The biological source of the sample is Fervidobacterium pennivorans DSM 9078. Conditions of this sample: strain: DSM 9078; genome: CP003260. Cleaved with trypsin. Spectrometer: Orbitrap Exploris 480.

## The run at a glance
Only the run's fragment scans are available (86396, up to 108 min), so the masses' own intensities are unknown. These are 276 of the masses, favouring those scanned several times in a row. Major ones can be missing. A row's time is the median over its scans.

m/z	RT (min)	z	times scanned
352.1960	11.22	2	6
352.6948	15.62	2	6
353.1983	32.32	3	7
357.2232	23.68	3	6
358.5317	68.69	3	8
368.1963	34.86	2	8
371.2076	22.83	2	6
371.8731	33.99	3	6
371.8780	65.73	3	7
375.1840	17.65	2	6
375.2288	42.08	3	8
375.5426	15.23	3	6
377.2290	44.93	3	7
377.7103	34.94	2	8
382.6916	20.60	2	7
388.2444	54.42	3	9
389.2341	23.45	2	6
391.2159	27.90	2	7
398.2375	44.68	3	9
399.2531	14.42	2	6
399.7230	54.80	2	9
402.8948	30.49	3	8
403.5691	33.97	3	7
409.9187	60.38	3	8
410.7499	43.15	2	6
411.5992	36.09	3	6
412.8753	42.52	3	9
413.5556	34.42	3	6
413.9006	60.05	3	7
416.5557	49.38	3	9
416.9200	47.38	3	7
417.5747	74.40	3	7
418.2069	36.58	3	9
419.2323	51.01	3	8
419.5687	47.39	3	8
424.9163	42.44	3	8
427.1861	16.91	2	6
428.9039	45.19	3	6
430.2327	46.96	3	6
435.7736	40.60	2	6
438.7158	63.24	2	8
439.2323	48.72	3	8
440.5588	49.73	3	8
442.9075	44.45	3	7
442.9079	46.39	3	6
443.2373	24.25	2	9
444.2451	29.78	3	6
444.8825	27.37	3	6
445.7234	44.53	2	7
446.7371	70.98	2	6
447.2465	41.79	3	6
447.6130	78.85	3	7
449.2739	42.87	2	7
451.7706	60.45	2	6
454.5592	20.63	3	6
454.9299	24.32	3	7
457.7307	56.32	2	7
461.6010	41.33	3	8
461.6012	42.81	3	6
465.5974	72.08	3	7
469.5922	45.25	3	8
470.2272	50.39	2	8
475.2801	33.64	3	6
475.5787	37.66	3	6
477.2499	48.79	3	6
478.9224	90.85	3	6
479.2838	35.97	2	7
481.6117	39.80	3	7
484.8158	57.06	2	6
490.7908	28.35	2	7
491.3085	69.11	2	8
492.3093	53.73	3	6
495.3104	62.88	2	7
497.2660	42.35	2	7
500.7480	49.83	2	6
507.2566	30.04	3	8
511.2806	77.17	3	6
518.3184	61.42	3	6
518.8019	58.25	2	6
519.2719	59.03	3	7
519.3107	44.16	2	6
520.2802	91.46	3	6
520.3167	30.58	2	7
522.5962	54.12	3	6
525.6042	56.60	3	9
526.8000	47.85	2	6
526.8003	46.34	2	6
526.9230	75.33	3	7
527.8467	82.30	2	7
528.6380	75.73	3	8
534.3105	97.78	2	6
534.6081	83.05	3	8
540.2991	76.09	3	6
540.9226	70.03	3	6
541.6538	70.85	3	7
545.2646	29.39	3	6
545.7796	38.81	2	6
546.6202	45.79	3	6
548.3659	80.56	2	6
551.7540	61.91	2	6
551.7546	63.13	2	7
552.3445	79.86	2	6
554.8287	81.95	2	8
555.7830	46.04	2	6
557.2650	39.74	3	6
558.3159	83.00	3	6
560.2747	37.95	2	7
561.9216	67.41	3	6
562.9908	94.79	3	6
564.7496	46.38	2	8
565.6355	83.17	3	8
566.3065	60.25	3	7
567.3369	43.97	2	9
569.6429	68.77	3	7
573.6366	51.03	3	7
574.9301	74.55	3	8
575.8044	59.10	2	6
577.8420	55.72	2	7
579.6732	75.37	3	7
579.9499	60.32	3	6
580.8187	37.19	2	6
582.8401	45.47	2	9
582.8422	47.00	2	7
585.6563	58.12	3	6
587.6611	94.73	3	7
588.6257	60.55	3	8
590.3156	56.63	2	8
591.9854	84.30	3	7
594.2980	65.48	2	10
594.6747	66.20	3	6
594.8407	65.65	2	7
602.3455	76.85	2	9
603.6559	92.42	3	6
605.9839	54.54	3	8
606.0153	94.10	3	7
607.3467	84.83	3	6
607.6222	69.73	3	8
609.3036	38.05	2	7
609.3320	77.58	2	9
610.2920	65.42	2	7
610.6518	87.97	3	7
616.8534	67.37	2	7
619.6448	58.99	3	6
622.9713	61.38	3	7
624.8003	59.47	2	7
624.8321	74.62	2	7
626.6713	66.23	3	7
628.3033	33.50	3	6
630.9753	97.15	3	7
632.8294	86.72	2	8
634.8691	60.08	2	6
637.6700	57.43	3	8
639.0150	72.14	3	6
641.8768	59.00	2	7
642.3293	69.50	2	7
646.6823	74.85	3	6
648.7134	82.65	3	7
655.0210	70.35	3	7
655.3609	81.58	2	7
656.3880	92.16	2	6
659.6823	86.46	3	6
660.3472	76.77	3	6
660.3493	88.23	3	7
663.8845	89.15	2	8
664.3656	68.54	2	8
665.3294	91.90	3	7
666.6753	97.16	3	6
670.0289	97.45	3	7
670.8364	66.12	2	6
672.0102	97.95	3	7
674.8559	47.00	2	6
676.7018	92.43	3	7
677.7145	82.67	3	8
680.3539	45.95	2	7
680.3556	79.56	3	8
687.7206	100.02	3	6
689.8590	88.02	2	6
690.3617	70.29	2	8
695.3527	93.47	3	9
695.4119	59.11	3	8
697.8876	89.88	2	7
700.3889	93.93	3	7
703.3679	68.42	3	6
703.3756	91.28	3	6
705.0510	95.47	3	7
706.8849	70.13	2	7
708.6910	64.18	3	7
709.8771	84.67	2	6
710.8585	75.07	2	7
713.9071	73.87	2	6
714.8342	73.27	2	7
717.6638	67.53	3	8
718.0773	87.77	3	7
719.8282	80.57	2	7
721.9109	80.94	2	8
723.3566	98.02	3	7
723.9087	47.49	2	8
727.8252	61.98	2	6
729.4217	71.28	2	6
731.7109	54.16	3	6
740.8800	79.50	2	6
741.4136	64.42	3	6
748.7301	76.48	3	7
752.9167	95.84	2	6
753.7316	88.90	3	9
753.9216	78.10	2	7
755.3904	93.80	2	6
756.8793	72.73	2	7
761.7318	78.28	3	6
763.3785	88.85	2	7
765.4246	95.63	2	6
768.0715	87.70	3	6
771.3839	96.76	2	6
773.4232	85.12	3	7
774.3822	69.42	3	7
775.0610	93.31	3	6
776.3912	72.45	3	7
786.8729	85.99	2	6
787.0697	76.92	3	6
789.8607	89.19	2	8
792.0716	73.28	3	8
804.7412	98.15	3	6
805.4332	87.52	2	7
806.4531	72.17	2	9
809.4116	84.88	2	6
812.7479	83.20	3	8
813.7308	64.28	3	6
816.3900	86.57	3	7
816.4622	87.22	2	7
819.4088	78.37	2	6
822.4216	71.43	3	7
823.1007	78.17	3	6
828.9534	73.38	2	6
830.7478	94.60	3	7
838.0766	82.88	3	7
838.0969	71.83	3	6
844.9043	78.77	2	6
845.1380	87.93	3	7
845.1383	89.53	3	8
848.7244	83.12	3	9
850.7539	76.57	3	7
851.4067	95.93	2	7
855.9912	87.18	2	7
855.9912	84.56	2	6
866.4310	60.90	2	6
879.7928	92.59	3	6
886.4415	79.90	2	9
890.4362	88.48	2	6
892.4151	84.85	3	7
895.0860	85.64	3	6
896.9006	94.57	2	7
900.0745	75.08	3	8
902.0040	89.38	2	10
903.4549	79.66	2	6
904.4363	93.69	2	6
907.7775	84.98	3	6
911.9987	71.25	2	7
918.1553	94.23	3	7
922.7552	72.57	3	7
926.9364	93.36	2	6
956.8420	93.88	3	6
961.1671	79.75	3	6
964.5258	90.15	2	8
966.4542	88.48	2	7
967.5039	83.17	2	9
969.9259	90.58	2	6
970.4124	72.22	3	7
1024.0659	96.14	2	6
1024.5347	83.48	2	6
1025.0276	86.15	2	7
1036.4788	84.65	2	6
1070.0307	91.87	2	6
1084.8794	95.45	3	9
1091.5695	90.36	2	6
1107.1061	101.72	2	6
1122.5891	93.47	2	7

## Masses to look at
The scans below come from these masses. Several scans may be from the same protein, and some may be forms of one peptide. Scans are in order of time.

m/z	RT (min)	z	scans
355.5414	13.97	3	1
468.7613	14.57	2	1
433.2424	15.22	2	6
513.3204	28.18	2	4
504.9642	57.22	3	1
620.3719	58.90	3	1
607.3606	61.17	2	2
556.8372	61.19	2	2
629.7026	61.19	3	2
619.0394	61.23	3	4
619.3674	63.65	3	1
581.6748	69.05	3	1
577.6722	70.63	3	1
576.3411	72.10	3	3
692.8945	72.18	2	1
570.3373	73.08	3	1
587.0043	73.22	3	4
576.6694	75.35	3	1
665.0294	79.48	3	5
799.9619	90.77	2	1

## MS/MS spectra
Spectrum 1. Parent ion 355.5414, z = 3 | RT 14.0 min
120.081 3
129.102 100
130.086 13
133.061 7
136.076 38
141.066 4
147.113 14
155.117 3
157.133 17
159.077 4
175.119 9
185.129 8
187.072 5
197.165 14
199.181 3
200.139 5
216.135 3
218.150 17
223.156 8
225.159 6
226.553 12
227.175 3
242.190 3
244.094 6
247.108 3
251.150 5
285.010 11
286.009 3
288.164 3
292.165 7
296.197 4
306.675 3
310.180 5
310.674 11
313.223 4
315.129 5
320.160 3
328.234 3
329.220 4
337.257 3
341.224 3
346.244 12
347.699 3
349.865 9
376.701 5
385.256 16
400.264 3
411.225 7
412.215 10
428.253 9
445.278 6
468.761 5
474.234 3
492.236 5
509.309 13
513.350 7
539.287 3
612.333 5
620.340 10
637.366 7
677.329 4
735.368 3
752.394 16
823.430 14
Marked peaks:
m/z 147.113: y1 +K
m/z 218.150: y2 +A
m/z 346.244: y3 +K
m/z 509.309: y4 +Y
m/z 637.366: y5 +Q
m/z 752.394: y6 +D
m/z 376.701: y6 2+
m/z 823.430: y7 +A
m/z 412.215: y7 2+
m/z 468.761: y8 2+ +L
m/z 242.190: b2 +KL
m/z 313.223: b3 +A
m/z 428.253: b4 +D
m/z 129.102: y1-H2O
m/z 130.086: y1-NH3
m/z 200.139: y2-H2O
m/z 328.234: y3-H2O
m/z 329.220: y3-NH3
m/z 620.340: y5-NH3
m/z 310.674: y5-NH3 2+
m/z 735.368: y6-NH3
m/z 225.159: b2-NH3
m/z 296.197: b3-NH3
m/z 411.225: b4-NH3
m/z 539.287: b5-NH3
m/z 349.865: p-NH3 3+
m/z 157.133: internal-LA-CO
m/z 159.077: internal-AD-CO
m/z 185.129: internal-LA
m/z 187.072: internal-AD
m/z 244.094: internal-DQ
m/z 292.165: internal-YK
m/z 315.129: internal-ADQ
m/z 136.076: immonium Y
Top hit: KLADQYKAK
Confidence: confident, 99%
From: Maltose-binding periplasmic protein (Ferpe_0984, H9UC51)

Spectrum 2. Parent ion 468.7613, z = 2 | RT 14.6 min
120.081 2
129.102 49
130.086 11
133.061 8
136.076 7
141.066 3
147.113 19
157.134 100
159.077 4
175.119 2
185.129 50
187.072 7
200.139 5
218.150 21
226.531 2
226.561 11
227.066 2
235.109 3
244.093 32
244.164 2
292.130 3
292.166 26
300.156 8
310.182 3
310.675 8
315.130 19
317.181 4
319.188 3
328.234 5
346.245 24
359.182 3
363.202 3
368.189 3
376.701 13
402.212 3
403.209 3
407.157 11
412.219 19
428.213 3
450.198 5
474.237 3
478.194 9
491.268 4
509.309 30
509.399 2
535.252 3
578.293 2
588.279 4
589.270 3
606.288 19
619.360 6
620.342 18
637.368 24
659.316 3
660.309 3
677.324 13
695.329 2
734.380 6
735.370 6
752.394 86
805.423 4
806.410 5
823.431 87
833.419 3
Compared with scan 1, this peptide measures about 128.09 Da lighter. The peaks in common include scan 1's y2, y3, y4, y5, y6, y6 2+, y7 and y7 2+. Moved by the same mass: that scan's b3 to 185.129 (b2 here), b4 to 300.156 (b3 here).
Marked peaks:
m/z 147.113: y1 +K
m/z 218.150: y2 +A
m/z 346.245: y3 +K
m/z 509.309: y4 +Y
m/z 637.368: y5 +Q
m/z 319.188: y5 2+
m/z 752.394: y6 +D
m/z 376.701: y6 2+
m/z 823.431: y7 +A
m/z 412.219: y7 2+
m/z 185.129: b2 +LA
m/z 300.156: b3 +D
m/z 428.213: b4 +Q
m/z 129.102: y1-H2O
m/z 130.086: y1-NH3
m/z 200.139: y2-H2O
m/z 328.234: y3-H2O
m/z 620.342: y5-NH3
m/z 310.675: y5-NH3 2+
m/z 734.380: y6-H2O
m/z 735.370: y6-NH3
m/z 368.189: y6-NH3 2+
m/z 805.423: y7-H2O
m/z 806.410: y7-NH3
m/z 157.134: a2
m/z 159.077: internal-AD-CO
m/z 187.072: internal-AD
m/z 244.093: internal-DQ
m/z 292.130: internal-QY
m/z 292.166: internal-YK
m/z 315.130: internal-ADQ
m/z 363.202: internal-YKA
m/z 407.157: internal-DQY
m/z 478.194: internal-ADQY
m/z 535.252: internal-DQYK
m/z 136.076: immonium Y
Top hit: LADQYKAK
Confidence: confident, 99%
From: Maltose-binding periplasmic protein (Ferpe_0984, H9UC51)

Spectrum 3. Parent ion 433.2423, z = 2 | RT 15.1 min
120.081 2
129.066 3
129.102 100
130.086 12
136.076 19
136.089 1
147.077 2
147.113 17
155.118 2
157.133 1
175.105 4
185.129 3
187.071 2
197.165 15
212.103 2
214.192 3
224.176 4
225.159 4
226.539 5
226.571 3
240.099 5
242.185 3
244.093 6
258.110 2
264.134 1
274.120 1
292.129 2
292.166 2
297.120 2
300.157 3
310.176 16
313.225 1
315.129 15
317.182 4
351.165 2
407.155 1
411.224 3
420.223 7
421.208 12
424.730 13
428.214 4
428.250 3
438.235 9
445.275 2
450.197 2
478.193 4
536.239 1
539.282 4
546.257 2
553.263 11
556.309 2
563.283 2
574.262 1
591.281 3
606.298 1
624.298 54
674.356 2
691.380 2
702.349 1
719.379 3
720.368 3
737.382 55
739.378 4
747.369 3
Relative to scan 1, this peptide measures about 199.13 Da lighter. Shared peaks include that scan's b2, b3, b4 and y1. Moved by the same mass: that scan's y4 to 310.176 (y2 here), y5 to 438.235 (y3 here), y6 to 553.263 (y4 here), y7 to 624.298 (y5 here).
Marked peaks:
m/z 147.113: y1 +K
m/z 310.176: y2 +Y
m/z 438.235: y3 +Q
m/z 553.263: y4 +D
m/z 624.298: y5 +A
m/z 737.382: y6 +L
m/z 242.185: b2 +KL
m/z 313.225: b3 +A
m/z 428.250: b4 +D
m/z 556.309: b5 +Q
m/z 719.379: b6 +Y
m/z 129.102: y1-H2O
m/z 130.086: y1-NH3
m/z 292.166: y2-H2O
m/z 420.223: y3-H2O
m/z 421.208: y3-NH3
m/z 536.239: y4-NH3
m/z 224.176: b2-H2O
m/z 225.159: b2-NH3
m/z 411.224: b4-NH3
m/z 539.282: b5-NH3
m/z 702.349: b6-NH3
m/z 214.192: a2
m/z 691.380: a6
m/z 424.730: p-NH3 2+
m/z 157.133: internal-LA-CO
m/z 185.129: internal-LA
m/z 187.071: internal-AD
m/z 244.093: internal-DQ
m/z 264.134: internal-QY-CO
m/z 292.129: internal-QY
m/z 300.157: internal-LAD
m/z 315.129: internal-ADQ
m/z 407.155: internal-DQY
m/z 428.214: internal-LADQ
m/z 478.193: internal-ADQY
m/z 136.076: immonium Y
Top hit: KLADQYK
Confidence: confident, 99%
From: Maltose-binding periplasmic protein (Ferpe_0984, H9UC51)

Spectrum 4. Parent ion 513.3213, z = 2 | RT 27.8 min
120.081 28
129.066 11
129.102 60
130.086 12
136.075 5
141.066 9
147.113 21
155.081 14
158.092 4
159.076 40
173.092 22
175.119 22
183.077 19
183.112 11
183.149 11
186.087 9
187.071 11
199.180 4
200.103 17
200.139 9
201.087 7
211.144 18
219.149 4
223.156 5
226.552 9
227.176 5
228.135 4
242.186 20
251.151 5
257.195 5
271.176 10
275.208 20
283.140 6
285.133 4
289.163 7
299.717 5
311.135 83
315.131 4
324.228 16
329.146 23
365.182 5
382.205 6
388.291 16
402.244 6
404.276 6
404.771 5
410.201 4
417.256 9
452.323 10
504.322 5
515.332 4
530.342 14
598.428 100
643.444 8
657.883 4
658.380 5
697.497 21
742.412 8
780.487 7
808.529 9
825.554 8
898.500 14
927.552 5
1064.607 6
Marked peaks:
m/z 147.113: y1 +K
m/z 275.208: y2 +K
m/z 388.291: y3 +L
m/z 598.428: y5 +PI
m/z 299.717: y5 2+
m/z 697.497: y6 +V
m/z 825.554: y7 +Q
m/z 201.087: b2 +EA
m/z 329.146: b3 +Q
m/z 129.102: y1-H2O
m/z 130.086: y1-NH3
m/z 257.195: y2-H2O
m/z 808.529: y7-NH3
m/z 404.771: y7-NH3 2+
m/z 183.077: b2-H2O
m/z 311.135: b3-H2O
m/z 410.201: b4-H2O
m/z 173.092: a2
m/z 183.149: internal-PI-CO
m/z 199.180: internal-IL-CO
m/z 200.103: internal-AQ
m/z 200.139: internal-QV-CO
m/z 211.144: internal-PI
m/z 227.176: internal-IL
m/z 228.135: internal-QV
m/z 242.186: internal-LK
m/z 324.228: internal-PIL
m/z 452.323: internal-PILK
Top hit: EAQVPILKK
Confidence: confident, 99%
From: Maltose-binding periplasmic protein (Ferpe_0984, H9UC51)

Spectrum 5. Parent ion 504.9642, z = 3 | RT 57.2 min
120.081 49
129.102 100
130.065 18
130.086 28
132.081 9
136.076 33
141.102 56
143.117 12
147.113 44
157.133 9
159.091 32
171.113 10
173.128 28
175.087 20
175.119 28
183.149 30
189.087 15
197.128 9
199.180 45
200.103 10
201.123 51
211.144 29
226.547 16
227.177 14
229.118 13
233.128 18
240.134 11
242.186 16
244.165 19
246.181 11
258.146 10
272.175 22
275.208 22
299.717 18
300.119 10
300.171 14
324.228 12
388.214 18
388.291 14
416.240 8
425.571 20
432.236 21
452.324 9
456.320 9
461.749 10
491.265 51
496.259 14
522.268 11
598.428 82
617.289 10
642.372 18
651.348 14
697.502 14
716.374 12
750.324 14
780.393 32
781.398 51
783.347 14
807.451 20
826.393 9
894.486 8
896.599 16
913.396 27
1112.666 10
Against scan 4, this peptide measures about 487.24 Da heavier. Recurring here: scan 4's y1, y2, y3, y5, y5 2+ and y6.
Marked peaks:
m/z 147.113: y1 +K
m/z 275.208: y2 +K
m/z 388.291: y3 +L
m/z 598.428: y5 +PI
m/z 299.717: y5 2+
m/z 697.502: y6 +V
m/z 896.599: y8 +AQ
m/z 1112.666: y10 +SE
m/z 300.171: b2 +IW
m/z 617.289: b5 +TSE
m/z 129.102: y1-H2O
m/z 130.086: y1-NH3
m/z 272.175: a2
m/z 324.228: internal-PIL
m/z 452.324: internal-PILK
m/z 159.091: immonium W
Top hit: IWTSEAQVPILKK
Confidence: confident, 99%
From: Maltose-binding periplasmic protein (Ferpe_0984, H9UC51)

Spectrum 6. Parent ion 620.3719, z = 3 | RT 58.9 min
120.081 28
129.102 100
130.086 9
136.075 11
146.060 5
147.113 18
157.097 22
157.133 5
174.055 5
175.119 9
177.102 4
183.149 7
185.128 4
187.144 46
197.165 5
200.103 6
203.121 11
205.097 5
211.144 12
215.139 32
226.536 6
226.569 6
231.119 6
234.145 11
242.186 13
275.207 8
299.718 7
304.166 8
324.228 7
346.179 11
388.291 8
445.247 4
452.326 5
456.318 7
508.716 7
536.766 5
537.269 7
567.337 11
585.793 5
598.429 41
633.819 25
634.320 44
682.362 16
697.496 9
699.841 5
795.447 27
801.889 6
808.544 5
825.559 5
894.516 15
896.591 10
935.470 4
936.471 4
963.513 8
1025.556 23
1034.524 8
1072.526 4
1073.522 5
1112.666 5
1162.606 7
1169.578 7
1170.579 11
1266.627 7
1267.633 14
Compared with scan 5, the neutral mass is about 346.22 Da heavier. Shared peaks include scan 5's y1, y2, y3, y5, y5 2+, y6, y8 and y10. Moved by the same mass: that scan's b5 to 963.513 (b8 here).
Marked peaks:
m/z 147.113: y1 +K
m/z 275.207: y2 +K
m/z 388.291: y3 +L
m/z 598.429: y5 +PI
m/z 299.718: y5 2+
m/z 697.496: y6 +V
m/z 825.559: y7 +Q
m/z 896.591: y8 +A
m/z 1112.666: y10 +SE
m/z 242.186: b2 +KI
m/z 456.318: b4 +TI
m/z 963.513: b8
m/z 1162.606: b10 +AQ
m/z 129.102: y1-H2O
m/z 130.086: y1-NH3
Top hit: KITIW[Trp->Kynurenin]TSEAQVPILKK
Confidence: fairly confident, 85%
From: Maltose-binding periplasmic protein (Ferpe_0984, H9UC51)

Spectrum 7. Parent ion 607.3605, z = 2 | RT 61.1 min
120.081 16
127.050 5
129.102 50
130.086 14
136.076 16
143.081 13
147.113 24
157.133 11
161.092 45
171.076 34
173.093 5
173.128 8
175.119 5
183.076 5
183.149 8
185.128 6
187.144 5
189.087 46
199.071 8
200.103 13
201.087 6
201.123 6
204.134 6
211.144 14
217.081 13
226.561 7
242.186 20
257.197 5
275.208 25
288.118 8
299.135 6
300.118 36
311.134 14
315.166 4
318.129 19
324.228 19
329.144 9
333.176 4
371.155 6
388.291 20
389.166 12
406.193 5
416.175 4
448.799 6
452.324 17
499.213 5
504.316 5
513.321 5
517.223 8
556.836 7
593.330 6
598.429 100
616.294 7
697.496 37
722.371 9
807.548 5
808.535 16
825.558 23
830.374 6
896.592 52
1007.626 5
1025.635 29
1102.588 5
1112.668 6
Relative to scan 4, this peptide measures about 188.08 Da heavier. Recurring here: scan 4's y1, y2, y3, y5, y6 and y7. Moved by the same mass: scan 4's b2 to 389.166 (b4 here), b3 to 517.223 (b5 here).
Marked peaks:
m/z 147.113: y1 +K
m/z 275.208: y2 +K
m/z 388.291: y3 +L
m/z 598.429: y5 +PI
m/z 697.496: y6 +V
m/z 825.558: y7 +Q
m/z 896.592: y8 +A
m/z 448.799: y8 2+
m/z 1025.635: y9 +E
m/z 513.321: y9 2+
m/z 1112.668: y10 +S
m/z 556.836: y10 2+
m/z 189.087: b2 +TS
m/z 318.129: b3 +E
m/z 389.166: b4 +A
m/z 517.223: b5 +Q
m/z 616.294: b6 +V
m/z 129.102: y1-H2O
m/z 130.086: y1-NH3
m/z 257.197: y2-H2O
m/z 808.535: y7-NH3
m/z 1007.626: y9-H2O
m/z 504.316: y9-H2O 2+
m/z 171.076: b2-H2O
m/z 300.118: b3-H2O
m/z 371.155: b4-H2O
m/z 499.213: b5-H2O
m/z 161.092: a2
m/z 173.093: internal-EA-CO
m/z 183.076: internal-EA-H2O
m/z 183.149: internal-PI-CO
m/z 199.071: internal-SE-H2O
m/z 200.103: internal-AQ
m/z 201.087: internal-EA
m/z 211.144: internal-PI
m/z 217.081: internal-SE
m/z 242.186: internal-LK
m/z 288.118: internal-SEA
m/z 311.134: internal-EAQ-H2O
m/z 324.228: internal-PIL
m/z 329.144: internal-EAQ
m/z 416.175: internal-SEAQ
m/z 452.324: internal-PILK
Top hit: TSEAQVPILKK
Confidence: confident, 99%
From: Maltose-binding periplasmic protein (Ferpe_0984, H9UC51)

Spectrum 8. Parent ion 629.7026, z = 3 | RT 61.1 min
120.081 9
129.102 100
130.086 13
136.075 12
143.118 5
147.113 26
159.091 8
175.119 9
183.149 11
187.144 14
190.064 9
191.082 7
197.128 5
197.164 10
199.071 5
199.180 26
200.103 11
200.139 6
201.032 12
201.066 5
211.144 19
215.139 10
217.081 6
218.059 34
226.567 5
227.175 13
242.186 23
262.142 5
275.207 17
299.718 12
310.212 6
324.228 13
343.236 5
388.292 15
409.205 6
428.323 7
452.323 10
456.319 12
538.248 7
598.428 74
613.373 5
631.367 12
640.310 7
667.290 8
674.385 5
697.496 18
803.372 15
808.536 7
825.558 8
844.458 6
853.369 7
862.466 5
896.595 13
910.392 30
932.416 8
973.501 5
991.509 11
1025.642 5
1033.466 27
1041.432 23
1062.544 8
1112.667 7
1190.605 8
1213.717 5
Relative to scan 6, the neutral mass is about 27.99 Da heavier. Shared peaks include scan 6's y2, y3, y5, y5 2+, y6, y7, y8 and y10. Shifted by that mass: scan 6's b8 to 991.509, b10 to 1190.605.
Marked peaks:
m/z 147.113: y1 +K
m/z 275.207: y2 +K
m/z 388.292: y3 +L
m/z 598.428: y5 +PI
m/z 299.718: y5 2+
m/z 697.496: y6 +V
m/z 825.558: y7 +Q
m/z 896.595: y8 +A
m/z 1025.642: y9 +E
m/z 1112.667: y10 +S
m/z 1213.717: y11 +T
m/z 242.186: b2 +KI
m/z 343.236: b3 +T
m/z 456.319: b4 +I
m/z 674.385: b5 +W[Dioxidation]
m/z 862.466: b7 +TS
m/z 991.509: b8 +E
m/z 1062.544: b9 +A
m/z 1190.605: b10 +Q
m/z 129.102: y1-H2O
m/z 130.086: y1-NH3
m/z 808.536: y7-NH3
m/z 844.458: b7-H2O
m/z 973.501: b8-H2O
m/z 428.323: a4
m/z 310.212: internal-VPI
m/z 324.228: internal-PIL
m/z 452.323: internal-PILK
m/z 159.091: immonium W
Top hit: KITIW[Dioxidation]TSEAQVPILKK
Confidence: fairly confident, 90%
From: Maltose-binding periplasmic protein (Ferpe_0984, H9UC51)

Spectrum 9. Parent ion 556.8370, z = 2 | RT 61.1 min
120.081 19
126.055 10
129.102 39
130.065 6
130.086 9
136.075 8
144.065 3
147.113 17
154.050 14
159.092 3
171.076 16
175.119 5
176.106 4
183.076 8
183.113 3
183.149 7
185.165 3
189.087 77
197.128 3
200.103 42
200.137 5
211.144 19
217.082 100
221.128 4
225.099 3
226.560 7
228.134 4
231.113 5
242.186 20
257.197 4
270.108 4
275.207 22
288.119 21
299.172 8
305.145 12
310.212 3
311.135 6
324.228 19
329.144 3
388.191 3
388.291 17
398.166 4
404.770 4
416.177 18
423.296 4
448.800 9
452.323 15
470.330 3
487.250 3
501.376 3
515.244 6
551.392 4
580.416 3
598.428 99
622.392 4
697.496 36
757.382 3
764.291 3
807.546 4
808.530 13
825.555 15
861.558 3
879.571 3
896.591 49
Against scan 4, this peptide measures about 87.03 Da heavier. Shared peaks include that scan's y1, y2, y3, y5, y6 and y7. Moved by the same mass: that scan's b2 to 288.119 (b3 here), b3 to 416.177 (b4 here).
Marked peaks:
m/z 147.113: y1 +K
m/z 275.207: y2 +K
m/z 388.291: y3 +L
m/z 501.376: y4 +I
m/z 598.428: y5 +P
m/z 697.496: y6 +V
m/z 825.555: y7 +Q
m/z 896.591: y8 +A
m/z 448.800: y8 2+
m/z 217.082: b2 +SE
m/z 288.119: b3 +A
m/z 416.177: b4 +Q
m/z 515.244: b5 +V
m/z 129.102: y1-H2O
m/z 130.086: y1-NH3
m/z 257.197: y2-H2O
m/z 808.530: y7-NH3
m/z 404.770: y7-NH3 2+
m/z 879.571: y8-NH3
m/z 270.108: b3-H2O
m/z 398.166: b4-H2O
m/z 189.087: a2
m/z 487.250: a5
m/z 183.149: internal-PI-CO
m/z 197.128: internal-VP
m/z 200.103: internal-AQ
m/z 200.137: internal-QV-CO
m/z 211.144: internal-PI
m/z 228.134: internal-QV
m/z 242.186: internal-LK
m/z 299.172: internal-AQV
m/z 310.212: internal-VPI
m/z 311.135: internal-EAQ-H2O
m/z 324.228: internal-PIL
m/z 329.144: internal-EAQ
m/z 423.296: internal-VPIL
m/z 452.323: internal-PILK
Top hit: SEAQVPILKK
Confidence: confident, 99%
From: Maltose-binding periplasmic protein (Ferpe_0984, H9UC51)

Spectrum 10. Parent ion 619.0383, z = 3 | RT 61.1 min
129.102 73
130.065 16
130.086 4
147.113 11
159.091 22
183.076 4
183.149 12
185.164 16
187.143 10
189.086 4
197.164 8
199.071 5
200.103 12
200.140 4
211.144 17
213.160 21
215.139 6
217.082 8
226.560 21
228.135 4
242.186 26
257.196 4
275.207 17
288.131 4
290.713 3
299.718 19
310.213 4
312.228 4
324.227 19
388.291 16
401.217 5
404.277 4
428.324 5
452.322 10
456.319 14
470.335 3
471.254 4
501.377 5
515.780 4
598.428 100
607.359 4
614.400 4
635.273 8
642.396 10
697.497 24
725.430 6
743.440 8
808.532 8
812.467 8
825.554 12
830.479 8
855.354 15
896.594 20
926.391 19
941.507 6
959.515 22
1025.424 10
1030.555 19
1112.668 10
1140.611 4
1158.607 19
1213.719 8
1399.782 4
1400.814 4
Against scan 6, the neutral mass is about 4.00 Da lighter. The peaks in common include that scan's y2, y3, y5, y5 2+, y6, y7, y8 and y10. Moved by the same mass: that scan's b8 to 959.515, b10 to 1158.607.
Marked peaks:
m/z 147.113: y1 +K
m/z 275.207: y2 +K
m/z 388.291: y3 +L
m/z 501.377: y4 +I
m/z 598.428: y5 +P
m/z 299.718: y5 2+
m/z 697.497: y6 +V
m/z 825.554: y7 +Q
m/z 896.594: y8 +A
m/z 1112.668: y10 +SE
m/z 1213.719: y11 +T
m/z 607.359: y11 2+
m/z 1399.782: y12 +W
m/z 242.186: b2 +KI
m/z 456.319: b4 +TI
m/z 642.396: b5 +W
m/z 743.440: b6 +T
m/z 830.479: b7 +S
m/z 959.515: b8 +E
m/z 1030.555: b9 +A
m/z 515.780: b9 2+
m/z 1158.607: b10 +Q
m/z 129.102: y1-H2O
m/z 130.086: y1-NH3
m/z 257.196: y2-H2O
m/z 808.532: y7-NH3
m/z 725.430: b6-H2O
m/z 812.467: b7-H2O
m/z 941.507: b8-H2O
m/z 471.254: b8-H2O 2+
m/z 1140.611: b10-H2O
m/z 428.324: a4
m/z 614.400: a5
m/z 183.149: internal-PI-CO
m/z 187.143: internal-IT-CO
m/z 189.086: internal-TS
m/z 199.071: internal-SE-H2O
m/z 200.103: internal-AQ
m/z 200.140: internal-QV-CO
m/z 211.144: internal-PI
m/z 215.139: internal-IT
m/z 217.082: internal-SE
m/z 228.135: internal-QV
m/z 288.131: internal-WT
m/z 310.213: internal-VPI
m/z 324.227: internal-PIL
m/z 401.217: internal-TIW
m/z 452.322: internal-PILK
m/z 159.091: immonium W
Top hit: KITIWTSEAQVPILKK
Confidence: confident, 99%
From: Maltose-binding periplasmic protein (Ferpe_0984, H9UC51)

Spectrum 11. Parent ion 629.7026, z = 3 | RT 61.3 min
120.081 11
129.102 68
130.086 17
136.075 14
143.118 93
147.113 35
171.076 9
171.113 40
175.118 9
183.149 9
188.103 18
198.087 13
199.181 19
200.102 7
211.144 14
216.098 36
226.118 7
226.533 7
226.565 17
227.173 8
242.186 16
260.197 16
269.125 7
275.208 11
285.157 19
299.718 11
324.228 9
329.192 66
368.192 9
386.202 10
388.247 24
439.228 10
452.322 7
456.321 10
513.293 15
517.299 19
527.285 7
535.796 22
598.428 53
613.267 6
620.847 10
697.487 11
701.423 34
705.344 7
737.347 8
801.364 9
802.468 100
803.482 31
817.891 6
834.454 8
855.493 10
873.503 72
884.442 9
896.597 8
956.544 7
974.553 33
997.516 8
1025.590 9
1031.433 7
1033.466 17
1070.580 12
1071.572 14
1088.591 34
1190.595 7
Marked peaks:
m/z 147.113: y1 +K
m/z 275.208: y2 +K
m/z 598.428: y5 +PIL
m/z 299.718: y5 2+
m/z 697.487: y6 +V
m/z 896.597: y8 +AQ
m/z 242.186: b2 +KI
m/z 456.321: b4 +TI
m/z 1190.595: b10
m/z 129.102: y1-H2O
m/z 130.086: y1-NH3
Top hit: KITIW[Dioxidation]TSEAQVPILKK
Confidence: doubtful, 35%
From: Maltose-binding periplasmic protein (Ferpe_0984, H9UC51), if the peptide is right

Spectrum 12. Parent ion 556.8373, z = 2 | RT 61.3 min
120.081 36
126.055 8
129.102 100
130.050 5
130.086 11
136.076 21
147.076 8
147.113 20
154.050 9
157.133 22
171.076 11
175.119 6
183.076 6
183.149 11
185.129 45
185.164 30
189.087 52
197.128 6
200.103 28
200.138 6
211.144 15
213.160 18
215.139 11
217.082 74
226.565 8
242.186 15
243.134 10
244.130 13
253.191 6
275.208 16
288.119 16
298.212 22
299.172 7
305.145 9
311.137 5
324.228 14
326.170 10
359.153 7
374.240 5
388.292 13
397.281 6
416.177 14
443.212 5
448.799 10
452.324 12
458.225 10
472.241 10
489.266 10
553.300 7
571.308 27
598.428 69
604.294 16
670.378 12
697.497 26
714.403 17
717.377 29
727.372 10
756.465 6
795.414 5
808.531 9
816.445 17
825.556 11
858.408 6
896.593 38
The same precursor as scan 9 and at about the same time. The peaks in common include that scan's y1, y2, y3, y5, y6, y7, y8 and y8 2+.
Marked peaks:
m/z 147.113: y1 +K
m/z 275.208: y2 +K
m/z 388.292: y3 +L
m/z 598.428: y5 +PI
m/z 697.497: y6 +V
m/z 825.556: y7 +Q
m/z 896.593: y8 +A
m/z 448.799: y8 2+
m/z 217.082: b2 +SE
m/z 288.119: b3 +A
m/z 416.177: b4 +Q
m/z 129.102: y1-H2O
m/z 130.086: y1-NH3
m/z 808.531: y7-NH3
m/z 189.087: a2
m/z 299.172: internal-AQV
m/z 324.228: internal-PIL
m/z 452.324: internal-PILK
Top hit: SEAQVPILKK
Confidence: confident, 99%
From: Maltose-binding periplasmic protein (Ferpe_0984, H9UC51)

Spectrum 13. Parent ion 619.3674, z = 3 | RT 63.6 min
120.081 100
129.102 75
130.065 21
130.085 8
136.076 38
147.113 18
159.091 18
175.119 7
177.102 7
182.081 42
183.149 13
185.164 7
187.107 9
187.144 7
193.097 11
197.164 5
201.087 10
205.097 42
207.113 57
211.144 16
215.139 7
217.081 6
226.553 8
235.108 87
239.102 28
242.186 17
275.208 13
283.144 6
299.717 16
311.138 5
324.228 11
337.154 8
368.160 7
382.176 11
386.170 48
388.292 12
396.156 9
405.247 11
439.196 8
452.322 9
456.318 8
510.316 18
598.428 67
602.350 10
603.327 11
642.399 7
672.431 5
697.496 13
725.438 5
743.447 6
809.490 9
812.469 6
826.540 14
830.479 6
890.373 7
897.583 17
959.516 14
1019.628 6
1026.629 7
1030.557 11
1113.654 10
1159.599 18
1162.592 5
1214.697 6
Against scan 10, this peptide measures about 0.99 Da heavier. The peaks in common include scan 10's b8, b9, y1, y2, y3, y5, y5 2+ and y6. Shifted by that mass: scan 10's b10 to 1159.599, y7 to 826.540, y8 to 897.583, y10 to 1113.654, y11 to 1214.697.
Marked peaks:
m/z 147.113: y1 +K
m/z 275.208: y2 +K
m/z 388.292: y3 +L
m/z 598.428: y5 +PI
m/z 299.717: y5 2+
m/z 697.496: y6 +V
m/z 826.540: y7 +Q[Deamidated]
m/z 897.583: y8 +A
m/z 1113.654: y10 +SE
m/z 1214.697: y11 +T
m/z 242.186: b2 +KI
m/z 456.318: b4 +TI
m/z 642.399: b5 +W
m/z 743.447: b6 +T
m/z 830.479: b7 +S
m/z 959.516: b8 +E
m/z 1030.557: b9 +A
m/z 1159.599: b10 +Q[Deamidated]
m/z 129.102: y1-H2O
m/z 130.085: y1-NH3
m/z 725.438: b6-H2O
m/z 812.469: b7-H2O
m/z 324.228: internal-PIL
m/z 452.322: internal-PILK
m/z 159.091: immonium W
Top hit: KITIWTSEAQ[Deamidated]VPILKK
Confidence: confident, 99%
From: Maltose-binding periplasmic protein (Ferpe_0984, H9UC51)

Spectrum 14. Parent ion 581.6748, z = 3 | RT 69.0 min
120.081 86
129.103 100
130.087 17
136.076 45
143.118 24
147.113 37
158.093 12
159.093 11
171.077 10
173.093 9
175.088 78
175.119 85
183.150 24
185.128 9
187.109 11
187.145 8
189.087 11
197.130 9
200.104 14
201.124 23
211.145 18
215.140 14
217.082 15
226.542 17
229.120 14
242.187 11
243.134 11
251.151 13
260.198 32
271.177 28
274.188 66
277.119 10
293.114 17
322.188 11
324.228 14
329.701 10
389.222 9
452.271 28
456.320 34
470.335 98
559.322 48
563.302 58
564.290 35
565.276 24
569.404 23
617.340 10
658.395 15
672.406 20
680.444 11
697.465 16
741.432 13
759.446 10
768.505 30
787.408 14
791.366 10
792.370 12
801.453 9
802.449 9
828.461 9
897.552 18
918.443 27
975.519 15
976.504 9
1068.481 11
Against scan 10, the neutral mass is about 112.09 Da lighter. Recurring here: that scan's b2, b4 and y1.
Marked peaks:
m/z 147.113: y1 +K
m/z 260.198: y2 +L
m/z 187.145: y3 2+ +I
m/z 470.335: y4 +P
m/z 569.404: y5 +V
m/z 697.465: y6 +Q
m/z 768.505: y7 +A
m/z 897.552: y8 +E
m/z 242.187: b2 +KI
m/z 456.320: b4 +TI
m/z 658.395: b5 +W[Oxidation]
m/z 329.701: b5 2+
m/z 759.446: b6 +T
m/z 975.519: b8 +SE
m/z 129.103: y1-H2O
m/z 130.087: y1-NH3
m/z 680.444: y6-NH3
m/z 741.432: b6-H2O
m/z 828.461: b7-H2O
m/z 324.228: internal-PIL
m/z 159.093: immonium W
Top hit: KITIW[Oxidation]TSEAQVPILK
Confidence: fairly confident, 90%
From: Maltose-binding periplasmic protein (Ferpe_0984, H9UC51)

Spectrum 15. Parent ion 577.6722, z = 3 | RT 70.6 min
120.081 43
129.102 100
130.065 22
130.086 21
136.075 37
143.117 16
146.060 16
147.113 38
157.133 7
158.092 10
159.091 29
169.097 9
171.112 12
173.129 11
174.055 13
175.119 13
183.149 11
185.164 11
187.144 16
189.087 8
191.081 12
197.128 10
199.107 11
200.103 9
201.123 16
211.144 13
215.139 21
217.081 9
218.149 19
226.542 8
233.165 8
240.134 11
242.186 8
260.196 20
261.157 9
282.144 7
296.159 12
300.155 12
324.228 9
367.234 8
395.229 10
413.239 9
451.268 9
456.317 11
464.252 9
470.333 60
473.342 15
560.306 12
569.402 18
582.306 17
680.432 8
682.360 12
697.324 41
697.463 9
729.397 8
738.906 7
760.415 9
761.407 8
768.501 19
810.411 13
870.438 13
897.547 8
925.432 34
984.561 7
Against scan 6, this peptide measures about 128.10 Da lighter. The peaks in common include scan 6's b2, b4 and y1. Shifted by that mass: scan 6's y3 to 260.196 (y2 here), y5 to 470.333 (y4 here), y6 to 569.402 (y5 here), y7 to 697.463 (y6 here), y8 to 768.501 (y7 here).
Marked peaks:
m/z 147.113: y1 +K
m/z 260.196: y2 +L
m/z 187.144: y3 2+ +I
m/z 470.333: y4 +P
m/z 569.402: y5 +V
m/z 697.463: y6 +Q
m/z 768.501: y7 +A
m/z 897.547: y8 +E
m/z 242.186: b2 +KI
m/z 456.317: b4 +TI
m/z 129.102: y1-H2O
m/z 130.086: y1-NH3
m/z 680.432: y6-NH3
m/z 324.228: internal-PIL
m/z 159.091: immonium W
Top hit: KITIW[Trp->Kynurenin]TSEAQVPILK
Confidence: fairly confident, 85%
From: Maltose-binding periplasmic protein (Ferpe_0984, H9UC51)

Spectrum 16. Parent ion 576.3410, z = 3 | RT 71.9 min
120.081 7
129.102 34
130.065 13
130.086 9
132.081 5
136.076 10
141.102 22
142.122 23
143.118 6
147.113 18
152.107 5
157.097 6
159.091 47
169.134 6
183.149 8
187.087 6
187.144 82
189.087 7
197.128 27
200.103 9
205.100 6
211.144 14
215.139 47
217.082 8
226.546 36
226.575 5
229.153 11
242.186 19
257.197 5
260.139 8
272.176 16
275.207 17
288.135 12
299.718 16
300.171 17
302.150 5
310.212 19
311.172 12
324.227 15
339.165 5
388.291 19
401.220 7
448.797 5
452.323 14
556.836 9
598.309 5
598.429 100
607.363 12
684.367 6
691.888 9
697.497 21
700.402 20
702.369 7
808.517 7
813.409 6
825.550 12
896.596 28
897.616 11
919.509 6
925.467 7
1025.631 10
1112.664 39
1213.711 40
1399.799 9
Compared with scan 10, this peptide measures about 128.09 Da lighter. The peaks in common include that scan's y5 2+, y6, y7, y8, y10, y11, y11 2+ and y12.
Marked peaks:
m/z 147.113: y1 +K
m/z 275.207: y2 +K
m/z 388.291: y3 +L
m/z 598.429: y5 +PI
m/z 299.718: y5 2+
m/z 697.497: y6 +V
m/z 825.550: y7 +Q
m/z 896.596: y8 +A
m/z 448.797: y8 2+
m/z 1025.631: y9 +E
m/z 1112.664: y10 +S
m/z 556.836: y10 2+
m/z 1213.711: y11 +T
m/z 607.363: y11 2+
m/z 1399.799: y12 +W
m/z 700.402: y12 2+
m/z 215.139: b2 +IT
m/z 129.102: y1-H2O
m/z 130.086: y1-NH3
m/z 257.197: y2-H2O
m/z 808.517: y7-NH3
m/z 691.888: y12-NH3 2+
m/z 197.128: b2-H2O
m/z 310.212: b3-H2O
m/z 684.367: b6-H2O
m/z 813.409: b7-H2O
m/z 187.144: a2
m/z 183.149: internal-PI-CO
m/z 189.087: internal-TS
m/z 200.103: internal-AQ
m/z 211.144: internal-PI
m/z 217.082: internal-SE
m/z 242.186: internal-LK
m/z 260.139: internal-WT-CO
m/z 272.176: internal-IW-CO
m/z 288.135: internal-WT
m/z 300.171: internal-IW
m/z 324.227: internal-PIL
m/z 401.220: internal-TIW
m/z 452.323: internal-PILK
m/z 159.091: immonium W
Top hit: ITIWTSEAQVPILKK
Confidence: confident, 99%
From: Maltose-binding periplasmic protein (Ferpe_0984, H9UC51)

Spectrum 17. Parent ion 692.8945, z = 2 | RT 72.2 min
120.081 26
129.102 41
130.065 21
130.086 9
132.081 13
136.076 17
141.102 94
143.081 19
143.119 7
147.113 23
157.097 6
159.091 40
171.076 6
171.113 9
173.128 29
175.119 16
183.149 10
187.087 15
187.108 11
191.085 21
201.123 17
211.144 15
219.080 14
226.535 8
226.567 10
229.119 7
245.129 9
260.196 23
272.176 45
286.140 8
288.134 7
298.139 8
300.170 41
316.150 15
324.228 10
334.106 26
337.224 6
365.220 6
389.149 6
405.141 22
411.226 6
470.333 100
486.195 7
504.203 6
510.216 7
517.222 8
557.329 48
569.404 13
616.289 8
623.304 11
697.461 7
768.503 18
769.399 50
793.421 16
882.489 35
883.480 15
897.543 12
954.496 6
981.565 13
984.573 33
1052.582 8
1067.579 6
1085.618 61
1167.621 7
Against scan 5, this peptide measures about 128.10 Da lighter. Shared peaks include that scan's b2 and y1. Moved by the same mass: that scan's y3 to 260.196 (y2 here), y5 to 470.333 (y4 here), y6 to 569.404 (y5 here), y8 to 768.503 (y7 here), y10 to 984.573 (y9 here).
Marked peaks:
m/z 147.113: y1 +K
m/z 260.196: y2 +L
m/z 470.333: y4 +PI
m/z 569.404: y5 +V
m/z 697.461: y6 +Q
m/z 768.503: y7 +A
m/z 897.543: y8 +E
m/z 984.573: y9 +S
m/z 1085.618: y10 +T
m/z 300.170: b2 +IW
m/z 129.102: y1-H2O
m/z 130.086: y1-NH3
m/z 272.176: a2
m/z 324.228: internal-PIL
m/z 159.091: immonium W
Top hit: IWTSEAQVPILK
Confidence: confident, 99%
From: Maltose-binding periplasmic protein (Ferpe_0984, H9UC51)

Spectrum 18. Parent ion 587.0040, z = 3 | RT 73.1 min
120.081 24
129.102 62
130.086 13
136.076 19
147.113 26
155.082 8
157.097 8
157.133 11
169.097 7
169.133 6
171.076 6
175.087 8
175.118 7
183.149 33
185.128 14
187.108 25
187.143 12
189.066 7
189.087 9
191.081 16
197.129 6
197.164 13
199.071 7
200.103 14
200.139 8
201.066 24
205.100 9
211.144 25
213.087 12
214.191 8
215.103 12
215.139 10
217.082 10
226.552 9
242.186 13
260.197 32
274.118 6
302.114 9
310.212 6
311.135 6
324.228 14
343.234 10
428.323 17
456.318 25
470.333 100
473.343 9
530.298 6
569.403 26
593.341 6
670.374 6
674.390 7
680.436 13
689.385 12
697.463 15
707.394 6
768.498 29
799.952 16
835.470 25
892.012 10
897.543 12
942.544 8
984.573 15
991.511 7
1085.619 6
Compared with scan 8, the neutral mass is about 128.10 Da lighter. Recurring here: scan 8's b2, b3, b4, b5, b8 and y1. Shifted by that mass: that scan's y3 to 260.197 (y2 here), y5 to 470.333 (y4 here), y6 to 569.403 (y5 here), y7 to 697.463 (y6 here), y8 to 768.498 (y7 here).
Marked peaks:
m/z 147.113: y1 +K
m/z 260.197: y2 +L
m/z 187.143: y3 2+ +I
m/z 470.333: y4 +P
m/z 569.403: y5 +V
m/z 697.463: y6 +Q
m/z 768.498: y7 +A
m/z 897.543: y8 +E
m/z 984.573: y9 +S
m/z 1085.619: y10 +T
m/z 242.186: b2 +KI
m/z 343.234: b3 +T
m/z 456.318: b4 +I
m/z 674.390: b5 +W[Dioxidation]
m/z 991.511: b8 +TSE
m/z 129.102: y1-H2O
m/z 130.086: y1-NH3
m/z 680.436: y6-NH3
m/z 214.191: a2
m/z 428.323: a4
m/z 310.212: internal-VPI
m/z 324.228: internal-PIL
Top hit: KITIW[Dioxidation]TSEAQVPILK
Confidence: fairly confident, 90%
From: Maltose-binding periplasmic protein (Ferpe_0984, H9UC51)

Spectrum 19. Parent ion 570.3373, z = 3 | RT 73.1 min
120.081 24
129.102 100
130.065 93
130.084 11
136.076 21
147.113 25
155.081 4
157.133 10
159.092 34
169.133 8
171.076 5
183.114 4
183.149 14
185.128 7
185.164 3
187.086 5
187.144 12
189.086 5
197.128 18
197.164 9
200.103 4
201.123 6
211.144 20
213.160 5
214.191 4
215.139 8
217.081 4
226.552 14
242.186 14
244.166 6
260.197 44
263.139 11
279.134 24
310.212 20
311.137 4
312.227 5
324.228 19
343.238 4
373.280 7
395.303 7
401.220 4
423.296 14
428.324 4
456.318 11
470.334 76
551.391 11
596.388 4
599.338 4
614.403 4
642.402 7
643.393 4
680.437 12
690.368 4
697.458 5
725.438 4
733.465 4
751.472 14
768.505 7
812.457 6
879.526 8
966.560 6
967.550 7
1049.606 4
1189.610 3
Marked peaks:
m/z 147.113: y1 +K
m/z 260.197: y2 +L
m/z 373.280: y3 +I
m/z 187.144: y3 2+
m/z 470.334: y4 +P
m/z 697.458: y6 +QV
m/z 879.526: y8 +E[Dehydrated]A
m/z 966.560: y9 +S
m/z 242.186: b2 +KI
m/z 456.318: b4 +TI
m/z 642.402: b5 +W
m/z 129.102: y1-H2O
m/z 130.084: y1-NH3
m/z 680.437: y6-NH3
m/z 751.472: y7-NH3
m/z 1049.606: y10-H2O
m/z 725.438: b6-H2O
m/z 214.191: a2
m/z 428.324: a4
m/z 614.403: a5
m/z 310.212: internal-VPI
m/z 311.137: internal-E[Dehydrated]AQ
m/z 324.228: internal-PIL
m/z 401.220: internal-TIW
m/z 423.296: internal-VPIL
m/z 159.092: immonium W
Top hit: KITIWTSE[Dehydrated]AQVPILK
Confidence: tentative, 45%
Could also be: KITIWTS[Dehydrated]EAQVPILK [doubtful, 30%]; KITIWT[Dehydrated]SEAQVPILK [doubtful, 15%]
Same sequence; the site is what is uncertain.
From: Maltose-binding periplasmic protein (Ferpe_0984, H9UC51)

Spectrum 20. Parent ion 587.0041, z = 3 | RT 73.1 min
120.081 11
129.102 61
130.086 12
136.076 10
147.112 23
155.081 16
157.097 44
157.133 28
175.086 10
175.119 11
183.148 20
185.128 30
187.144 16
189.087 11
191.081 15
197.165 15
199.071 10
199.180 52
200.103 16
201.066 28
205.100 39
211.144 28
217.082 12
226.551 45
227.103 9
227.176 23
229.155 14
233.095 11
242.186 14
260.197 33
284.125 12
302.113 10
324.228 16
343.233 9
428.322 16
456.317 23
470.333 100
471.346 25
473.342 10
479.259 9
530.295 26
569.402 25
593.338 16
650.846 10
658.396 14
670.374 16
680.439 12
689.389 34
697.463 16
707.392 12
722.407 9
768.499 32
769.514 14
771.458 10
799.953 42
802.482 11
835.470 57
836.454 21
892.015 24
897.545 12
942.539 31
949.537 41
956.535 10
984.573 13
The same precursor as scan 18 and at about the same time. The peaks in common include that scan's y2, y3 2+, y4, y5, y6, y7, y8 and y9.
Marked peaks:
m/z 147.112: y1 +K
m/z 260.197: y2 +L
m/z 187.144: y3 2+ +I
m/z 470.333: y4 +P
m/z 569.402: y5 +V
m/z 697.463: y6 +Q
m/z 768.499: y7 +A
m/z 897.545: y8 +E
m/z 984.573: y9 +S
m/z 242.186: b2 +KI
m/z 343.233: b3 +T
m/z 456.317: b4 +I
m/z 129.102: y1-H2O
m/z 130.086: y1-NH3
m/z 680.439: y6-NH3
m/z 428.322: a4
m/z 324.228: internal-PIL
Top hit: KITIW[Dioxidation]TSEAQVPILK
Confidence: fairly confident, 85%
From: Maltose-binding periplasmic protein (Ferpe_0984, H9UC51)

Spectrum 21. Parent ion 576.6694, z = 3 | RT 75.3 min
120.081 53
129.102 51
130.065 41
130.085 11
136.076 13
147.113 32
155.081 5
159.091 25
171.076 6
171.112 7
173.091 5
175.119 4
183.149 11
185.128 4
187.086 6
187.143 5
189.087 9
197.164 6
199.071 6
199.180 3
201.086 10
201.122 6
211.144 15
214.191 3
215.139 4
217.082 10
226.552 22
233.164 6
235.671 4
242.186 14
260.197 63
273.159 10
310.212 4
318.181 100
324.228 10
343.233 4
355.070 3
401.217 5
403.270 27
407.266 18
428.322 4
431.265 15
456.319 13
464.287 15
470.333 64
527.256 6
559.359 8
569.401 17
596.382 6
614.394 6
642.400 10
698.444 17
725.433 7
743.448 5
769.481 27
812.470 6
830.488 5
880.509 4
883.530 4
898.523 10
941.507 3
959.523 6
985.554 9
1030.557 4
Relative to scan 13, the neutral mass is about 128.09 Da lighter. Recurring here: that scan's b2, b4, b5, b6, b8, b9 and y1. Shifted by that mass, divided by the ion's charge: scan 13's y3 to 260.197 (y2 here), y5 to 470.333 (y4 here), y5 2+ to 235.671 (y4 2+ here), y6 to 569.401 (y5 here), y7 to 698.444 (y6 here).
Marked peaks:
m/z 147.113: y1 +K
m/z 260.197: y2 +L
m/z 187.143: y3 2+ +I
m/z 470.333: y4 +P
m/z 235.671: y4 2+
m/z 569.401: y5 +V
m/z 698.444: y6 +Q[Deamidated]
m/z 769.481: y7 +A
m/z 898.523: y8 +E
m/z 985.554: y9 +S
m/z 242.186: b2 +KI
m/z 343.233: b3 +T
m/z 456.319: b4 +I
m/z 642.400: b5 +W
m/z 743.448: b6 +T
m/z 959.523: b8 +SE
m/z 1030.557: b9 +A
m/z 129.102: y1-H2O
m/z 130.085: y1-NH3
m/z 880.509: y8-H2O
m/z 725.433: b6-H2O
m/z 812.470: b7-H2O
m/z 941.507: b8-H2O
m/z 214.191: a2
m/z 428.322: a4
m/z 171.076: internal-TS-H2O
m/z 173.091: internal-EA-CO
m/z 183.149: internal-PI-CO
m/z 189.087: internal-TS
m/z 199.071: internal-SE-H2O
m/z 201.086: internal-EA
m/z 211.144: internal-PI
m/z 215.139: internal-IT
m/z 217.082: internal-SE
m/z 310.212: internal-VPI
m/z 324.228: internal-PIL
m/z 401.217: internal-TIW
m/z 159.091: immonium W
Top hit: KITIWTSEAQ[Deamidated]VPILK
Confidence: confident, 99%
From: Maltose-binding periplasmic protein (Ferpe_0984, H9UC51)

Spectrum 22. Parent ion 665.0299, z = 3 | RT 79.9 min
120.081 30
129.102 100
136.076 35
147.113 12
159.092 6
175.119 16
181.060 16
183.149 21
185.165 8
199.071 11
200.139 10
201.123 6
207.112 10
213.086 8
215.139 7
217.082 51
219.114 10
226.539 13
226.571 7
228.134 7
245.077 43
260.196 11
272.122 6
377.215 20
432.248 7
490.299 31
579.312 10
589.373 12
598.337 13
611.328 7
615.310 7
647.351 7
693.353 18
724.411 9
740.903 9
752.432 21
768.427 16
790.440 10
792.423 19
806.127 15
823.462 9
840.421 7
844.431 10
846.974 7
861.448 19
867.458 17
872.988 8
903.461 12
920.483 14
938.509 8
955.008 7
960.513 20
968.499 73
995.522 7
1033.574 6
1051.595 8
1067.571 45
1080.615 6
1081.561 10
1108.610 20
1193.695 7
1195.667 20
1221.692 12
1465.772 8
Marked peaks:
m/z 147.113: y1 +K
m/z 260.196: y2 +I
m/z 432.248: y4 +GD
m/z 579.312: y5 +F
m/z 693.353: y6 +N
m/z 792.423: y7 +V
m/z 920.483: y8 +Q
m/z 1033.574: y9 +I
m/z 200.139: b2 +AK
m/z 647.351: b6
m/z 861.448: b8 +VD
m/z 960.513: b9 +V
m/z 129.102: y1-H2O
m/z 903.461: y8-NH3
m/z 120.081: immonium F
m/z 136.076: immonium Y
Top hit: AKYGVQVDVIQVNFGDIK
Confidence: confident, 99%
From: Maltose-binding periplasmic protein (Ferpe_0984, H9UC51)

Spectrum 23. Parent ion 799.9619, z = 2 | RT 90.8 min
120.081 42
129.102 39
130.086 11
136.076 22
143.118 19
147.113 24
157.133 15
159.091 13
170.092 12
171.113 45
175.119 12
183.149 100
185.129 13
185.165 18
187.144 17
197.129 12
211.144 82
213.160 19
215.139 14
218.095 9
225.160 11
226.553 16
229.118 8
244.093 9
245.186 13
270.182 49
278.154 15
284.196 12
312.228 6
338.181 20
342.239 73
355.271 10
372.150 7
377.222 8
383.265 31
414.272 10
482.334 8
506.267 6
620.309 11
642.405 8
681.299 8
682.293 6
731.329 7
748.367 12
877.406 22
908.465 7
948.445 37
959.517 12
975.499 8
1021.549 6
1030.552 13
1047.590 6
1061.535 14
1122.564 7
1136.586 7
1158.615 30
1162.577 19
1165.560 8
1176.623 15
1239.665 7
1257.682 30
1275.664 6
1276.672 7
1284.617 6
Against scan 10, the neutral mass is about 256.18 Da lighter. Recurring here: scan 10's b5, b8, b9 and b10. Shifted by that mass: that scan's y4 to 245.186 (y2 here), y5 to 342.239 (y3 here).
Marked peaks:
m/z 245.186: y2 +IL
m/z 342.239: y3 +P
m/z 642.405: b5
m/z 959.517: b8 +TSE
m/z 1030.552: b9 +A
m/z 1158.615: b10 +Q
m/z 1257.682: b11 +V
m/z 225.160: b2-NH3
m/z 1239.665: b11-H2O
m/z 159.091: immonium W
Top hit: KITIWTSEAQVPIL
Confidence: fairly confident, 90%
From: Maltose-binding periplasmic protein (Ferpe_0984, H9UC51)

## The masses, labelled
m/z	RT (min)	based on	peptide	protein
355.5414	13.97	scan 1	KLADQYKAK	Maltose-binding periplasmic protein (H9UC51)
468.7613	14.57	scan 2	LADQYKAK	Maltose-binding periplasmic protein (H9UC51)
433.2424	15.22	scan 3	KLADQYK	Maltose-binding periplasmic protein (H9UC51)
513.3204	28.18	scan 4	EAQVPILKK	Maltose-binding periplasmic protein (H9UC51)
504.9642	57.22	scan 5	IWTSEAQVPILKK	Maltose-binding periplasmic protein (H9UC51)
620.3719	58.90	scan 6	KITIW[Trp->Kynurenin]TSEAQVPILKK	Maltose-binding periplasmic protein (H9UC51)
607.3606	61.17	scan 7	TSEAQVPILKK	Maltose-binding periplasmic protein (H9UC51)
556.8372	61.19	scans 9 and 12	SEAQVPILKK	Maltose-binding periplasmic protein (H9UC51)
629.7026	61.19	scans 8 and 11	KITIW[Dioxidation]TSEAQVPILKK	Maltose-binding periplasmic protein (H9UC51)
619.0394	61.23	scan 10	KITIWTSEAQVPILKK	Maltose-binding periplasmic protein (H9UC51)
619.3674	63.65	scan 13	KITIWTSEAQ[Deamidated]VPILKK	Maltose-binding periplasmic protein (H9UC51)
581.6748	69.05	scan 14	KITIW[Oxidation]TSEAQVPILK	Maltose-binding periplasmic protein (H9UC51)
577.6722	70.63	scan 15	KITIW[Trp->Kynurenin]TSEAQVPILK	Maltose-binding periplasmic protein (H9UC51)
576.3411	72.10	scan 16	ITIWTSEAQVPILKK	Maltose-binding periplasmic protein (H9UC51)
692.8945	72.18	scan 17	IWTSEAQVPILK	Maltose-binding periplasmic protein (H9UC51)
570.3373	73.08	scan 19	KITIWTSE[Dehydrated]AQVPILK (site uncertain)	Maltose-binding periplasmic protein (H9UC51)
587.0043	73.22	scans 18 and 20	KITIW[Dioxidation]TSEAQVPILK	Maltose-binding periplasmic protein (H9UC51)
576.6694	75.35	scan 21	KITIWTSEAQ[Deamidated]VPILK	Maltose-binding periplasmic protein (H9UC51)
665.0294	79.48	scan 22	AKYGVQVDVIQVNFGDIK	Maltose-binding periplasmic protein (H9UC51)
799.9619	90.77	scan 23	KITIWTSEAQVPIL	Maltose-binding periplasmic protein (H9UC51)

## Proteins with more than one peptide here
- Scans 1, 2, 3, 4, 5, 6, 7, 8, 9, 10, 12, 13, 14, 15, 16, 17, 18, 19, 20, 21, 22 and 23: 13 peptides of Maltose-binding periplasmic protein (Ferpe_0984, H9UC51). These scans cover residues 23-62 of its 395 residues. Scan 11 may belong here too.